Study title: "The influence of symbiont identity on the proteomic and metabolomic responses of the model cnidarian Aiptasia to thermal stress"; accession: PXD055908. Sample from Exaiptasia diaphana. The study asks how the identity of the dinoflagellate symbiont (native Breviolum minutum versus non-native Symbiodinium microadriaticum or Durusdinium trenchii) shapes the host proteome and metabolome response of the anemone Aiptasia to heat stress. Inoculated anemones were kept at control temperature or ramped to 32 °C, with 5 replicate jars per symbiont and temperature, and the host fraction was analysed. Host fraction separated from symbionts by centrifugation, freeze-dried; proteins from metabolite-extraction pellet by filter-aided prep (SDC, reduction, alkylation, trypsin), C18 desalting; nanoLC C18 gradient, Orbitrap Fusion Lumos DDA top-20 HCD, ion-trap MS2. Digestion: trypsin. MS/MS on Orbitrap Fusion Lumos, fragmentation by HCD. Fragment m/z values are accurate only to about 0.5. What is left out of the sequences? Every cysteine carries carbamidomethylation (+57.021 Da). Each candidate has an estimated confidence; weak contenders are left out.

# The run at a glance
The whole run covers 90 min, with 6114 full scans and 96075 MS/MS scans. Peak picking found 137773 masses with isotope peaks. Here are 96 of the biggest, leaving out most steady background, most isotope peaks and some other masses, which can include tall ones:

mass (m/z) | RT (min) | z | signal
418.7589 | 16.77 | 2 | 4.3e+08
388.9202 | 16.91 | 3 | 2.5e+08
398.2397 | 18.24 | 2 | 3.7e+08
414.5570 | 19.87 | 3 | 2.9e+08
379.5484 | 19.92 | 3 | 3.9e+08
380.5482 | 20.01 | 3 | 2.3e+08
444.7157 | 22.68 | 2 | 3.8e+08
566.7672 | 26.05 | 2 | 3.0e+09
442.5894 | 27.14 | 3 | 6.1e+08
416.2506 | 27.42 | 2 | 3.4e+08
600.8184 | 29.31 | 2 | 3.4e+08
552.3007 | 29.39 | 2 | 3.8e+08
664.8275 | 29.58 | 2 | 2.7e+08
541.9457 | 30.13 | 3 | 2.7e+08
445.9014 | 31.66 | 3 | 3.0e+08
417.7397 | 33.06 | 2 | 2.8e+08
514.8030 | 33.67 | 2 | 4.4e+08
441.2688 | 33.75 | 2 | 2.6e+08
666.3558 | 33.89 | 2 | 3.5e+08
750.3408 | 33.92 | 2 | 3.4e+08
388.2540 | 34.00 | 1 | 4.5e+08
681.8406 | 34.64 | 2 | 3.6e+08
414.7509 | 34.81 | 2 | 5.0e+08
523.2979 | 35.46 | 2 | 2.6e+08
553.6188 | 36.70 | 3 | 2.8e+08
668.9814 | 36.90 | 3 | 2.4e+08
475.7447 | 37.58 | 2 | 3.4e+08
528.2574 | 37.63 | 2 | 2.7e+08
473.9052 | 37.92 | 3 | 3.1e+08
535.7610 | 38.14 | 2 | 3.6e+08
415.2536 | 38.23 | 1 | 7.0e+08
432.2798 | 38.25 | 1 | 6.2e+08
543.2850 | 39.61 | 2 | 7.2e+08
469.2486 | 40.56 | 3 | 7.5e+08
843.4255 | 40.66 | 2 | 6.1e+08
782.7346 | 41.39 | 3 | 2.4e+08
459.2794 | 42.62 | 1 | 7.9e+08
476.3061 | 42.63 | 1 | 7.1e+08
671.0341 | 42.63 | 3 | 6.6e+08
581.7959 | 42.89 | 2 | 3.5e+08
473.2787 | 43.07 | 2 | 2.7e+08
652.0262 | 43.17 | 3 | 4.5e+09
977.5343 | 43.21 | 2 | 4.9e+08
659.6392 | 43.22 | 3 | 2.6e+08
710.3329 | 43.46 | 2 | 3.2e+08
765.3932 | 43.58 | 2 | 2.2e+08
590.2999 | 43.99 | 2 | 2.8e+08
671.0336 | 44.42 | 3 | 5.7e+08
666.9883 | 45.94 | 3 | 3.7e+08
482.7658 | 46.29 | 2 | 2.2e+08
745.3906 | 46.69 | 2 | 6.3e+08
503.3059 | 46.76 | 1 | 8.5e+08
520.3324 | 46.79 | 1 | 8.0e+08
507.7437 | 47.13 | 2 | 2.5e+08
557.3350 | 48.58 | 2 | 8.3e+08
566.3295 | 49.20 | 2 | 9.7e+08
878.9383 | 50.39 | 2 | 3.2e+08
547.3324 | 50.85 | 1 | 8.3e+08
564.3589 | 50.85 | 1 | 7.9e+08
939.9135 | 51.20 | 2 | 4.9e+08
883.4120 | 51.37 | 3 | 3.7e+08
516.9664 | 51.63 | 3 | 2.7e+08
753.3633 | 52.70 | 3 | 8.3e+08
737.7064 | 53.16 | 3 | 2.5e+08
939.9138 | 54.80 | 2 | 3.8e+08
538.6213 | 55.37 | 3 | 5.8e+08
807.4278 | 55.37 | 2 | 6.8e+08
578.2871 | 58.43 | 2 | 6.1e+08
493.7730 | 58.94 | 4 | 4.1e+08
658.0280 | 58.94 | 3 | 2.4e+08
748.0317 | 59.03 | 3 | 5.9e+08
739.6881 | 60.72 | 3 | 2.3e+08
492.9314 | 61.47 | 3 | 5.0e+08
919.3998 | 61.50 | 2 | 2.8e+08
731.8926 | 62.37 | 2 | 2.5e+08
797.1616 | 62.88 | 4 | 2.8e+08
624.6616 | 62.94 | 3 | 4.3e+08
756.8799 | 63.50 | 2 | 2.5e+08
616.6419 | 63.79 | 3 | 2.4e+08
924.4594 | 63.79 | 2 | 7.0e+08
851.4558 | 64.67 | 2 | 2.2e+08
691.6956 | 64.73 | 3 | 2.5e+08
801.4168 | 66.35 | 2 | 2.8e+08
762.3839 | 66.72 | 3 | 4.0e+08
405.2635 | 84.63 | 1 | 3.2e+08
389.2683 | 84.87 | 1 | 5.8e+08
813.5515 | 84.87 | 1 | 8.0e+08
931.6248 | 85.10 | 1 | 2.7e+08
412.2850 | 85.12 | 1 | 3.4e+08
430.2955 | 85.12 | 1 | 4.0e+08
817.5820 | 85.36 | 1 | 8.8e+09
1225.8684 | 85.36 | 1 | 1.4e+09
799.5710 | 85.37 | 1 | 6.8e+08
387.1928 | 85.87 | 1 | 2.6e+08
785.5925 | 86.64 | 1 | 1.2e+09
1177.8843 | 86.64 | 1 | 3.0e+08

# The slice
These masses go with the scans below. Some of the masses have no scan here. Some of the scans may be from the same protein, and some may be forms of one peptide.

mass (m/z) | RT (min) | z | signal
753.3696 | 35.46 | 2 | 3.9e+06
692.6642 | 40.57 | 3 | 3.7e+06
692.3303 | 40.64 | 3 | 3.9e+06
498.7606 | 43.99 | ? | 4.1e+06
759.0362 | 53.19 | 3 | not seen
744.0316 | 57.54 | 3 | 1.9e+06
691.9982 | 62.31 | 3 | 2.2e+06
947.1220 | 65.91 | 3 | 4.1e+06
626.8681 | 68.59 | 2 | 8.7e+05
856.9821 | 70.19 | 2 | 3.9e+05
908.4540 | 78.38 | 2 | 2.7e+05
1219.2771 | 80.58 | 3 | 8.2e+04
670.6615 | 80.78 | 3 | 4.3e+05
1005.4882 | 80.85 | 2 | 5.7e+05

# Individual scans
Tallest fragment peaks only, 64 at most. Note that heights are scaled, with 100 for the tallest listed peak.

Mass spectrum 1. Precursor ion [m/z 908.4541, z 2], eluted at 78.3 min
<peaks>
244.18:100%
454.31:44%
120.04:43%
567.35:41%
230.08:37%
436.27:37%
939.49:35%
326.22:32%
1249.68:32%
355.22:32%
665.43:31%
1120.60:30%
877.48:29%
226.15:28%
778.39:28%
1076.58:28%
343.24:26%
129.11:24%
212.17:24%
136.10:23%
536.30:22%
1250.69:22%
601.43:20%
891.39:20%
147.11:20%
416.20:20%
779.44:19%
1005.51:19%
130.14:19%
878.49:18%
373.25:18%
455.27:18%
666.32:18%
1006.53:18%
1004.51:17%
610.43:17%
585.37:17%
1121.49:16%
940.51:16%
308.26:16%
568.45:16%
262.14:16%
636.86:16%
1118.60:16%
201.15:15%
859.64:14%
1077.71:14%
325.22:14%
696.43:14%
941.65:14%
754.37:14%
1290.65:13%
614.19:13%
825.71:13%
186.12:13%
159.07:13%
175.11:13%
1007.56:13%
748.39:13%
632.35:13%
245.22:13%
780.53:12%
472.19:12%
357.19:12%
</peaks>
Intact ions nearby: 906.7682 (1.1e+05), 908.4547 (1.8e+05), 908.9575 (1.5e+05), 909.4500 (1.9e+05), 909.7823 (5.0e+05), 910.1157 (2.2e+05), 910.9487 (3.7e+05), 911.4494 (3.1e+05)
Labelled peaks:
- y2, 244.18
- b4, 454.31
- b5, 567.35
- b4-H2O, 436.27
- b8, 939.49
- b3, 326.22
- y10, 1249.68
- y3-H2O, 355.22
- y5, 665.43
- y9, 1120.60
- y7, 877.48
- y2-H2O, 226.15
- y6, 778.39
- y1-H2O, 129.11
- imm. Y, 136.10
- y4, 536.30
- y10 iso1, 1250.69
- y1, 147.11
- y7 iso1, 878.49
- y3, 373.25
- b4 iso1, 455.27
- y8, 1006.53
- y9 iso1, 1121.49
- b8 iso1, 940.51
- b3-H2O, 308.26
- b5 iso1, 568.45
- b6, 696.43
- y8 iso1, 1007.56
Possible peptides:
#1 [-17.0265]-QLTQLENEVIEYEPK (99%)

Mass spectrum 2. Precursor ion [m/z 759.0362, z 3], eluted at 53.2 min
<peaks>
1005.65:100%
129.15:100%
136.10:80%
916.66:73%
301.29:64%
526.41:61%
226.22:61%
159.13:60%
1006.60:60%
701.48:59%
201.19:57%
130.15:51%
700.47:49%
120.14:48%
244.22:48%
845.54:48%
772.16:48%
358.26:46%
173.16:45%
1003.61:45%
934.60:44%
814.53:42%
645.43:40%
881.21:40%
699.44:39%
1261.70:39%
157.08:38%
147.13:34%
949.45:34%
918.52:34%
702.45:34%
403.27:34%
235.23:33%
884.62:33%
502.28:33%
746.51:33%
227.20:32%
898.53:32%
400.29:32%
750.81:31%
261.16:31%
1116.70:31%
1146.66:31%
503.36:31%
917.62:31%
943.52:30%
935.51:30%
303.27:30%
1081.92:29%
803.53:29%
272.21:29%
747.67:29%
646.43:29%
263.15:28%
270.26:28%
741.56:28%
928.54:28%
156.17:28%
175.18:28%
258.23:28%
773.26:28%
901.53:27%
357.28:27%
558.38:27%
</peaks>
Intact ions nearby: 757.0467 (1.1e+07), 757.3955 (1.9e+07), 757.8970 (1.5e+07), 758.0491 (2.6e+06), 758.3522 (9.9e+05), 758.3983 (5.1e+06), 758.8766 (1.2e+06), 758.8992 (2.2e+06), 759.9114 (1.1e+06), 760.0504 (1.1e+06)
Labelled peaks:
- y10, 1005.65
- y1-H2O, 129.15
- imm. Y, 136.10
- y3, 301.29
- y5, 526.41
- b2-H2O, 226.22
- imm. W, 159.13
- y10 iso1, 1006.60
- b2, 244.22
- b3, 358.26
- y1, 147.13
- y9, 918.52
- y7, 746.51
- y8, 803.53
Possible peptides:
#1 WGNVSEQLENLSDGGYPKPGK (90%)

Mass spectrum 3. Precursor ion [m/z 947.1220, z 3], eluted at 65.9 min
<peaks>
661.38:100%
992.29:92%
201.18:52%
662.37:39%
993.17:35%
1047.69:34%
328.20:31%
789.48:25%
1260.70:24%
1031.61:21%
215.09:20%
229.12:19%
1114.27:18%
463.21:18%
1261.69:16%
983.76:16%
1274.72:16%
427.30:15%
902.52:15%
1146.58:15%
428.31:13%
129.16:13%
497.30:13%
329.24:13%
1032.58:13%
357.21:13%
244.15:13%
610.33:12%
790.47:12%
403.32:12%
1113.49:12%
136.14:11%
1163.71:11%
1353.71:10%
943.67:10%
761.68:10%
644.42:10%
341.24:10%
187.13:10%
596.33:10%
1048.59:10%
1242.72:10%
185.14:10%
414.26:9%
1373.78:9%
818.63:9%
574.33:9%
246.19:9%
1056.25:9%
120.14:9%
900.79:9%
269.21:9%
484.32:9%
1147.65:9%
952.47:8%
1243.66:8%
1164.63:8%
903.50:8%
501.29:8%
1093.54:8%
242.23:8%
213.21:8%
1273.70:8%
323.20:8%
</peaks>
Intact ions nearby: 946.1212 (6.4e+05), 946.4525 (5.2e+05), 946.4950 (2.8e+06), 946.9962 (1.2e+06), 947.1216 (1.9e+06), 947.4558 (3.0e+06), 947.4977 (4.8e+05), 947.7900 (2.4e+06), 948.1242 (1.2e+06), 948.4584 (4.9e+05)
Labelled peaks:
- y5, 661.38
- y16 2+, 992.29
- a2, 201.18
- y5 iso1, 662.37
- y6, 789.48
- y10, 1260.70
- y8, 1031.61
- b2, 229.12
- y10 iso1, 1261.69
- y7, 902.52
- y9, 1146.58
- b5-H2O, 497.30
- y8 iso1, 1032.58
- b3, 357.21
- y18 2+, 1113.49
- imm. Y, 136.14
- y23-H2O 2+, 1353.71
- y15 2+, 943.67
- b6-H2O, 596.33
- b4, 414.26
- y11, 1373.78
- y13 2+, 818.63
- y17 2+, 1056.25
- imm. F, 120.14
- y9 iso1, 1147.65
- y7 iso1, 903.50
Possible peptides:
#1 DLQGTVDQPSYDFINDELKPFNQR (99%)

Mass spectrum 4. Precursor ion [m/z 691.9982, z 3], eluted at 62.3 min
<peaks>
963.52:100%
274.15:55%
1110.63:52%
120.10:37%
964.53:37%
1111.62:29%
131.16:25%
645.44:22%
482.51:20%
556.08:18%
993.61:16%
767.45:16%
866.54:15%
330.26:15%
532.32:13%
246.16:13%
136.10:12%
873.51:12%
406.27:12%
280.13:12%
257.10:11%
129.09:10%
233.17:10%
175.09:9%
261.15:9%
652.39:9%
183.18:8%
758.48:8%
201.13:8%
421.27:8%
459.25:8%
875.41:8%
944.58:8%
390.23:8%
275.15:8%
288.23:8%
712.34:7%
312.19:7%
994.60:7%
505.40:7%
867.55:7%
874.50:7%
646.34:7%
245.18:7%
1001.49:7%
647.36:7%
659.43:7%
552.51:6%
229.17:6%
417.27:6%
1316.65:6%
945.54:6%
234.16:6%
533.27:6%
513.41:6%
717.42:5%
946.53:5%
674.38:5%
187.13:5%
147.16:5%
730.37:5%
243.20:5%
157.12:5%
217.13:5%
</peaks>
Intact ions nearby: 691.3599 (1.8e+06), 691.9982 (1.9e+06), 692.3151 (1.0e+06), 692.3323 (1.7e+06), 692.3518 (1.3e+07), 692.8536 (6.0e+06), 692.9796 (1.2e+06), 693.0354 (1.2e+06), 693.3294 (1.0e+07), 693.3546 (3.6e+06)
Labelled peaks:
- y5, 645.44
- y4, 532.32
- y7, 873.51
- b5 2+, 257.10
- y1, 175.09
- y6, 758.48
- y8, 944.58
- y2, 288.23
- y7 iso1, 874.50
- y5 iso1, 646.34
- b9, 1001.49
- y3, 417.27
- b12, 1316.65
- y8 iso1, 945.54
- y4 iso1, 533.27
- b5, 513.41
- y1-H2O, 157.12
Possible peptides:
#1 DKGLVDEDEEADILDEIR (90%)

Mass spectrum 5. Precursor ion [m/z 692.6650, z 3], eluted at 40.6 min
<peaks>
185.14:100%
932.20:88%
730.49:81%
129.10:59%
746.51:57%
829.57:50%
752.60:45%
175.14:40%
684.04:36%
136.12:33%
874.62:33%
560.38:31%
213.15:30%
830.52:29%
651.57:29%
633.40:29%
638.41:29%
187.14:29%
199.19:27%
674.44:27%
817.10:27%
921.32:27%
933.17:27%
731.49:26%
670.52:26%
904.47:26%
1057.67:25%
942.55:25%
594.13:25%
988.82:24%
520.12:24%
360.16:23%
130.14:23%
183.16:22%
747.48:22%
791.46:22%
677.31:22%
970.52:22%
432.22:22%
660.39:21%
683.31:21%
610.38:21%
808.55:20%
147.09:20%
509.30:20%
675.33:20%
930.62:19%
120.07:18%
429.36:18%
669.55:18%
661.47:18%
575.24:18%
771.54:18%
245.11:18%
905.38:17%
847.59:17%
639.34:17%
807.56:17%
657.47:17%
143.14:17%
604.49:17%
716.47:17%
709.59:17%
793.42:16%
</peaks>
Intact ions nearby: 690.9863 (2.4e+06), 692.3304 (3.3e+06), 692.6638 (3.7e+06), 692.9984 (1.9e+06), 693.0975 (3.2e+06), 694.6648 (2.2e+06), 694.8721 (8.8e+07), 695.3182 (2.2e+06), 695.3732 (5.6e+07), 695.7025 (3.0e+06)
Labelled peaks:
- a2, 185.14
- y16 2+, 932.20
- y6, 730.49
- y7, 829.57
- y13 2+, 752.60
- y1, 175.14
- y15 2+, 874.62
- y4, 560.38
- b2, 213.15
- y7 iso1, 830.52
- y11 2+, 651.57
- y14 2+, 817.10
- y6 iso1, 731.49
- y9, 1057.67
- y8, 942.55
- y10 2+, 594.13
- y17 2+, 988.82
- y3, 432.22
Possible peptides:
#1 VLDDESDDEDIVGLKQER as its M+1 isotope (99%)

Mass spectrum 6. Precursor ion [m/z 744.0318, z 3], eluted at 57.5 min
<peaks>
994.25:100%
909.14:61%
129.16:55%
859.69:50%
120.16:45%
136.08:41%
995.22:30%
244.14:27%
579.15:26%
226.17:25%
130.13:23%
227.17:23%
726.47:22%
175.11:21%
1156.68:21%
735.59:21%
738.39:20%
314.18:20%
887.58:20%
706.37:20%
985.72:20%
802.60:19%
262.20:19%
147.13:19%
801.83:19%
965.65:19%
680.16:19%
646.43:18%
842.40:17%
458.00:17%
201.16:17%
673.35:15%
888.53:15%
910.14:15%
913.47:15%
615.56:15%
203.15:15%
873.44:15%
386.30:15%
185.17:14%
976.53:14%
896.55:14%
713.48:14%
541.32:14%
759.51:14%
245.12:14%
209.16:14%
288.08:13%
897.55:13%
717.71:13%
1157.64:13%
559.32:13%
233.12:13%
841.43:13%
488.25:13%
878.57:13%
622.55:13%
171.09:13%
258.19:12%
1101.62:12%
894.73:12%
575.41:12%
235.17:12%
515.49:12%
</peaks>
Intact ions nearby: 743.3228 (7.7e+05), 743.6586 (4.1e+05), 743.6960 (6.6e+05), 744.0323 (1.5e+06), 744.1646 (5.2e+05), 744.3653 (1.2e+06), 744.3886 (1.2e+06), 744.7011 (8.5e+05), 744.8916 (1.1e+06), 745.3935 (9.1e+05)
Labelled peaks:
- y17 2+, 994.25
- y15 2+, 909.14
- y14 2+, 859.69
- b2, 244.14
- b2-H2O, 226.17
- y1, 175.11
- precursor-H2O 3+, 738.39
- y2-NH3, 314.18
- y13 2+, 801.83
- y16 2+, 965.65
- y7 2+, 458.00
- y10 2+, 615.56
- y7-H2O, 896.55
- y8 2+, 515.49
Possible peptides:
#1 DKGLVDEDEEADILDEIRR (99%)

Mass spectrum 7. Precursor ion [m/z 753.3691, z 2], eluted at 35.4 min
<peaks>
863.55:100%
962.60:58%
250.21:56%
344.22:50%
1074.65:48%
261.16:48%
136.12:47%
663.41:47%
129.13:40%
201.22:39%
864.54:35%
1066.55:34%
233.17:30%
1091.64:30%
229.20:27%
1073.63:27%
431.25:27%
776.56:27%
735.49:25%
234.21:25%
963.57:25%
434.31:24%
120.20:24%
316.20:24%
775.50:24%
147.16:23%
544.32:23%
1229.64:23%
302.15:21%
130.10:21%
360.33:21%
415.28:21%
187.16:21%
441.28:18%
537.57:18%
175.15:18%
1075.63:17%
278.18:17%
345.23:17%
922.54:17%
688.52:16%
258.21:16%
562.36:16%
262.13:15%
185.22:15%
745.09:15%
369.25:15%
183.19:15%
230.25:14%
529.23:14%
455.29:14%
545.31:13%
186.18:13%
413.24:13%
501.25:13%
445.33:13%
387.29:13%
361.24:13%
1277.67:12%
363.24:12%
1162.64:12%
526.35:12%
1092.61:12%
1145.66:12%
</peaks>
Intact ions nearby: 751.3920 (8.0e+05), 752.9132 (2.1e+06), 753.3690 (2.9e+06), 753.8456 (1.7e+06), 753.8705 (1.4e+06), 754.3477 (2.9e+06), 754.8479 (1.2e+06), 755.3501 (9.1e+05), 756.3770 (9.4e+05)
Labelled peaks:
- y8, 863.55
- y9, 962.60
- b3, 344.22
- y10-NH3, 1074.65
- y6, 663.41
- y1-H2O, 129.13
- a2, 201.22
- y8 iso1, 864.54
- y10, 1091.64
- b2, 229.20
- y10-H2O, 1073.63
- y7, 776.56
- y2, 234.21
- y9 iso1, 963.57
- y4, 434.31
- a3, 316.20
- y1, 147.16
- b5, 544.32
- b4, 415.28
- y10-NH3 iso1, 1075.63
- y5, 562.36
- a4, 387.29
- y12, 1277.67
- y3, 363.24
- y11, 1162.64
- b5-H2O, 526.35
- y10 iso1, 1092.61
- y11-NH3, 1145.66
Possible peptides:
#1 LDDAEVSLTQAESK (99%)

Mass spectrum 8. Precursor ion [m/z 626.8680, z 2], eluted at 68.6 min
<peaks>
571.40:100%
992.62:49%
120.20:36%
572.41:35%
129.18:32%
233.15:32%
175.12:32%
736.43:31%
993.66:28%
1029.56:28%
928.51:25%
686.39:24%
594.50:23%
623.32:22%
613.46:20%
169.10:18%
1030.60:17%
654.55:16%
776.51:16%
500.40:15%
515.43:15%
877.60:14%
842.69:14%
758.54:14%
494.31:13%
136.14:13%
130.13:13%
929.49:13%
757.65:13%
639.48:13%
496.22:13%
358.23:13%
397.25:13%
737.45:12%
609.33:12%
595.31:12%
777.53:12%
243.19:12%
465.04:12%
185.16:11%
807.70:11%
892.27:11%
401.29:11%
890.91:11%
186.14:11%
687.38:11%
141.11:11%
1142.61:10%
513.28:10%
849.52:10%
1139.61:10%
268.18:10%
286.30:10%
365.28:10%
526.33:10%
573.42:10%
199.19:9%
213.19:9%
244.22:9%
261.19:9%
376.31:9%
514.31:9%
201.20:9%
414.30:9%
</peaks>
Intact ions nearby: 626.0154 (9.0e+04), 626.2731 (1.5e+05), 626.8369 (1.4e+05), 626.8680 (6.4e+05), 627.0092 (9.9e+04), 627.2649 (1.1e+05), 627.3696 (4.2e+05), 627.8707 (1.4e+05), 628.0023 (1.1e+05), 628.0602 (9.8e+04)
Labelled peaks:
- y8, 992.62
- imm. F, 120.20
- a2, 233.15
- y1, 175.12
- y8 iso1, 993.66
- y5, 613.46
- y6, 776.51
- y4, 500.40
- y7, 877.60
- imm. Y, 136.14
- b3-H2O, 358.23
- b2-H2O, 243.19
- y3, 401.29
- y9, 1139.61
- b2, 261.19
- b3, 376.31
Possible peptides:
#1 LFDTYIVLLR (99%)

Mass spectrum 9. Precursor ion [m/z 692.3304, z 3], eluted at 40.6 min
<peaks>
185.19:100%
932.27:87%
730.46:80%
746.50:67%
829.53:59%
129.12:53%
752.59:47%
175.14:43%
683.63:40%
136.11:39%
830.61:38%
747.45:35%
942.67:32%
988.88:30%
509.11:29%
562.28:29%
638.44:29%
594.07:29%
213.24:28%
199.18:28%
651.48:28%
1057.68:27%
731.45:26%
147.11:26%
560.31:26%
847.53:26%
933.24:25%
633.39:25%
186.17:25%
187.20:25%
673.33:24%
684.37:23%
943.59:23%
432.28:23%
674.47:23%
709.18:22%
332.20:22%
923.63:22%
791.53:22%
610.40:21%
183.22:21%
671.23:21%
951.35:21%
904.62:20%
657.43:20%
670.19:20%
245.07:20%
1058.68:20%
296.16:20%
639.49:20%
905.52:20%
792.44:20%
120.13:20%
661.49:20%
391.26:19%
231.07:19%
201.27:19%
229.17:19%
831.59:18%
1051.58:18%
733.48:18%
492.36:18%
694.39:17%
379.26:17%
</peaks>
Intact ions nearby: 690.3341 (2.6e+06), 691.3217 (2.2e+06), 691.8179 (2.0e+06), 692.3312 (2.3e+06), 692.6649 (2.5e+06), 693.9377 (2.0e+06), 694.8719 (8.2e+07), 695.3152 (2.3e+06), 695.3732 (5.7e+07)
Labelled peaks:
- a2, 185.19
- y16 2+, 932.27
- y6, 730.46
- y7, 829.53
- y13 2+, 752.59
- y1, 175.14
- y7 iso1, 830.61
- y8, 942.67
- y10 2+, 594.07
- b2, 213.24
- y11 2+, 651.48
- y9, 1057.68
- y6 iso1, 731.45
- y4, 560.31
- b12 2+ or y5, 673.33
- y8 iso1, 943.59
- y3, 432.28
- y12 2+, 709.18
- y9 iso1, 1058.68
Possible peptides:
#1 VLDDESDDEDIVGLKQER (99%)

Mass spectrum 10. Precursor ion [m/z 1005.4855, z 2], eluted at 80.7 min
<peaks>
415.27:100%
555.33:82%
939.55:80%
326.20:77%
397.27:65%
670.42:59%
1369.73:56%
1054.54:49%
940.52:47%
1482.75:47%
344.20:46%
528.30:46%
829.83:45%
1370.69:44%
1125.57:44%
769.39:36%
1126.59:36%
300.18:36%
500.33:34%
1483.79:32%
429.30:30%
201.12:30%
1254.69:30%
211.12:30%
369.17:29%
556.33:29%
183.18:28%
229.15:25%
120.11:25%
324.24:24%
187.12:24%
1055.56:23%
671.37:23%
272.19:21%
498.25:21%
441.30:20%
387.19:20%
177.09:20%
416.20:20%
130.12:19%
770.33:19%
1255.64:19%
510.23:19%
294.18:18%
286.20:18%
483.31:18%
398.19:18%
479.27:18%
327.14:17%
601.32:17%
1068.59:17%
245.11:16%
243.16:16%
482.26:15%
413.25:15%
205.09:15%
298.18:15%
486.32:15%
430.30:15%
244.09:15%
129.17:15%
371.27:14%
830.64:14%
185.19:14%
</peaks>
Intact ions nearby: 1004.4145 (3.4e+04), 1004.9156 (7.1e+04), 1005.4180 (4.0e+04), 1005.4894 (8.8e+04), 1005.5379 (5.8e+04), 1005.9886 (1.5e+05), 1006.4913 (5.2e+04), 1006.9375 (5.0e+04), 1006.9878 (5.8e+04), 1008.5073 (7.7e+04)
Labelled peaks:
- b4, 415.27
- y5, 555.33
- y9, 939.55
- b3-H2O, 326.20
- b4-H2O, 397.27
- y6, 670.42
- y13, 1369.73
- y10, 1054.54
- y9 iso1, 940.52
- y14, 1482.75
- b3, 344.20
- b5, 528.30
- y13 iso1, 1370.69
- y11, 1125.57
- y7, 769.39
- y11 iso1, 1126.59
- a5, 500.33
- y14 iso1, 1483.79
- a2, 201.12
- y12, 1254.69
- b2-H2O, 211.12
- y5 iso1, 556.33
- b2, 229.15
- imm. F, 120.11
- y10 iso1, 1055.56
- y6 iso1, 671.37
- y4, 498.25
- y3, 441.30
- a4, 387.19
- b4 iso1, 416.20
- y1-NH3, 130.12
- y7 iso1, 770.33
- y12 iso1, 1255.64
- b5-H2O, 510.23
- y2, 294.18
- b4-H2O iso1, 398.19
- y1-H2O, 129.17
Possible peptides:
#1 EVDAIIDEADGLVDGGFFK (99%)

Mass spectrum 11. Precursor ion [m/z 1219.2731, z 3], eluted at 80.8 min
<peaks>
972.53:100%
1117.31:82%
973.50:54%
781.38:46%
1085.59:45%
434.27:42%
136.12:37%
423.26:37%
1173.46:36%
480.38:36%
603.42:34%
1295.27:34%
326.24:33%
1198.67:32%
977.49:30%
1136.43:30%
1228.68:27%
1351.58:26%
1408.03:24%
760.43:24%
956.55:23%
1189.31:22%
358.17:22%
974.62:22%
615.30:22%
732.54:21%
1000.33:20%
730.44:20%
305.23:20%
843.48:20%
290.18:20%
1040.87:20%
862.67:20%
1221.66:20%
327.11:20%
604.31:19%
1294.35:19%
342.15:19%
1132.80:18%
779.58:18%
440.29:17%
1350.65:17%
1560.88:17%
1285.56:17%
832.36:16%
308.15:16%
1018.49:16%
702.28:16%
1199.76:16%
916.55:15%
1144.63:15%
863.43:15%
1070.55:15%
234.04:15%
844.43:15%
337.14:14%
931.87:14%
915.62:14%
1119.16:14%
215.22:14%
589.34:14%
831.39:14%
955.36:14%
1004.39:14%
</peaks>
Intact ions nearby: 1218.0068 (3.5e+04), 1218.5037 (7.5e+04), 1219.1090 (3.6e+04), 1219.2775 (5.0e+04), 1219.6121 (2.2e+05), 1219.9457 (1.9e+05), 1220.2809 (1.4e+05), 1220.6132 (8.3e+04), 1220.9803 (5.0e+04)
Labelled peaks:
- y9, 972.53
- y30 3+, 1117.31
- y9 iso1, 973.50
- y10, 1085.59
- y4, 434.27
- imm. Y, 136.12
- y11, 1198.67
- y7, 760.43
- b9, 956.55
- b6, 615.30
- y13 2+, 732.54
- y17 2+, 1000.33
- b7, 730.44
- y3, 305.23
- b8, 843.48
- b3-H2O, 290.18
- y15 2+, 862.67
- y23 2+, 1294.35
- y24 2+, 1350.65
- y14, 1560.88
- b3, 308.15
- y11 iso1, 1199.76
- y2 or b2-NH3, 234.04
Possible peptides:
#1 YSGPPLDILIDQGTADEFYPHQLLPDNLVEASK (99%)

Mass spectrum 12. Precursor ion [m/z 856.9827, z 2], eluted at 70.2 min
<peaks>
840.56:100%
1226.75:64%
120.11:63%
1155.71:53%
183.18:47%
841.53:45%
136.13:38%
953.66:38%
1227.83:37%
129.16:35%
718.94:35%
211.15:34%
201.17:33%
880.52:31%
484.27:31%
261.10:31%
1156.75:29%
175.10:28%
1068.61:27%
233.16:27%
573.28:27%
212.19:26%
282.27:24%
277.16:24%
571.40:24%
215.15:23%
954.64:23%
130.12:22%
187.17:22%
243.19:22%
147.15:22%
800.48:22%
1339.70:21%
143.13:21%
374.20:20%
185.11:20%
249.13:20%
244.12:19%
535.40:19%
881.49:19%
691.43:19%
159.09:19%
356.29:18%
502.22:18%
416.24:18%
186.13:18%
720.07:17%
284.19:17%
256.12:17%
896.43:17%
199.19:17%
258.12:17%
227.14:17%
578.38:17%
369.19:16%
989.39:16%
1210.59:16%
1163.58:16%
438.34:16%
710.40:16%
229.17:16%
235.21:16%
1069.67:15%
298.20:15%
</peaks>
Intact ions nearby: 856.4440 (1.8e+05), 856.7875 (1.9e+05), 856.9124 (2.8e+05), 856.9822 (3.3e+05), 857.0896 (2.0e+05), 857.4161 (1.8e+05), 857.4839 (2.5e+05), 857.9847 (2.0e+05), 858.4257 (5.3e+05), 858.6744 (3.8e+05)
Labelled peaks:
- y7, 840.56
- y11, 1226.75
- y10, 1155.71
- y7 iso1, 841.53
- y8, 953.66
- y11 iso1, 1227.83
- y13 2+, 718.94
- y10 iso1, 1156.75
- y1, 175.10
- y9, 1068.61
- b2, 277.16
- y8 iso1, 954.64
- y12, 1339.70
- b3, 374.20
- a2, 249.13
- b3-H2O, 356.29
- y3, 416.24
- y10 2+, 578.38
- y9 iso1, 1069.67
Possible peptides:
#1 FEPLASDLPTLLIQR (99%)

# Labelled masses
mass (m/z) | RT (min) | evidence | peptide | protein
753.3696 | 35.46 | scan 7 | LDDAEVSLTQAESK | Uncharacterized protein (A0A913XZA3)
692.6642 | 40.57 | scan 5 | VLDDESDDEDIVGLKQER as its M+1 isotope | Uncharacterized protein (A0A913XZA3)
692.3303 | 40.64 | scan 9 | VLDDESDDEDIVGLKQER | Uncharacterized protein (A0A913XZA3)
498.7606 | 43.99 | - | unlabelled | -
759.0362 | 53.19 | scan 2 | WGNVSEQLENLSDGGYPKPGK | Uncharacterized protein (A0A913XZA3)
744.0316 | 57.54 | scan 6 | DKGLVDEDEEADILDEIRR | Uncharacterized protein (A0A913XZA3)
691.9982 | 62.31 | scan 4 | DKGLVDEDEEADILDEIR | Uncharacterized protein (A0A913XZA3)
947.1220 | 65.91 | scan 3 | DLQGTVDQPSYDFINDELKPFNQR | Uncharacterized protein (A0A913XZA3)
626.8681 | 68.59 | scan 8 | LFDTYIVLLR | Uncharacterized protein (A0A913XZA3)
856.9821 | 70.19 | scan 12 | FEPLASDLPTLLIQR | Uncharacterized protein (A0A913XZA3)
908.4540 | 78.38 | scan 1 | [-17.0265]-QLTQLENEVIEYEPK | Uncharacterized protein (A0A913XZA3)
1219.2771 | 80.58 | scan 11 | YSGPPLDILIDQGTADEFYPHQLLPDNLVEASK | S-formylglutathione hydrolase (A0A913XG24)
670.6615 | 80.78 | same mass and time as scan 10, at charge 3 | EVDAIIDEADGLVDGGFFK | Uncharacterized protein (A0A913XZA3)
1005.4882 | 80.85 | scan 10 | EVDAIIDEADGLVDGGFFK | Uncharacterized protein (A0A913XZA3)

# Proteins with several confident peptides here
- Scans 1, 2, 3, 4, 5, 6, 7, 8, 9, 10 and 12: 10 peptides of Uncharacterized protein (A0A913XZA3). These scans cover residues 435-452, 454-468, 557-571, 1146-1164, 1304-1317, 1351-1369, 1401-1410 and 1684-1728 of its 1746 residues.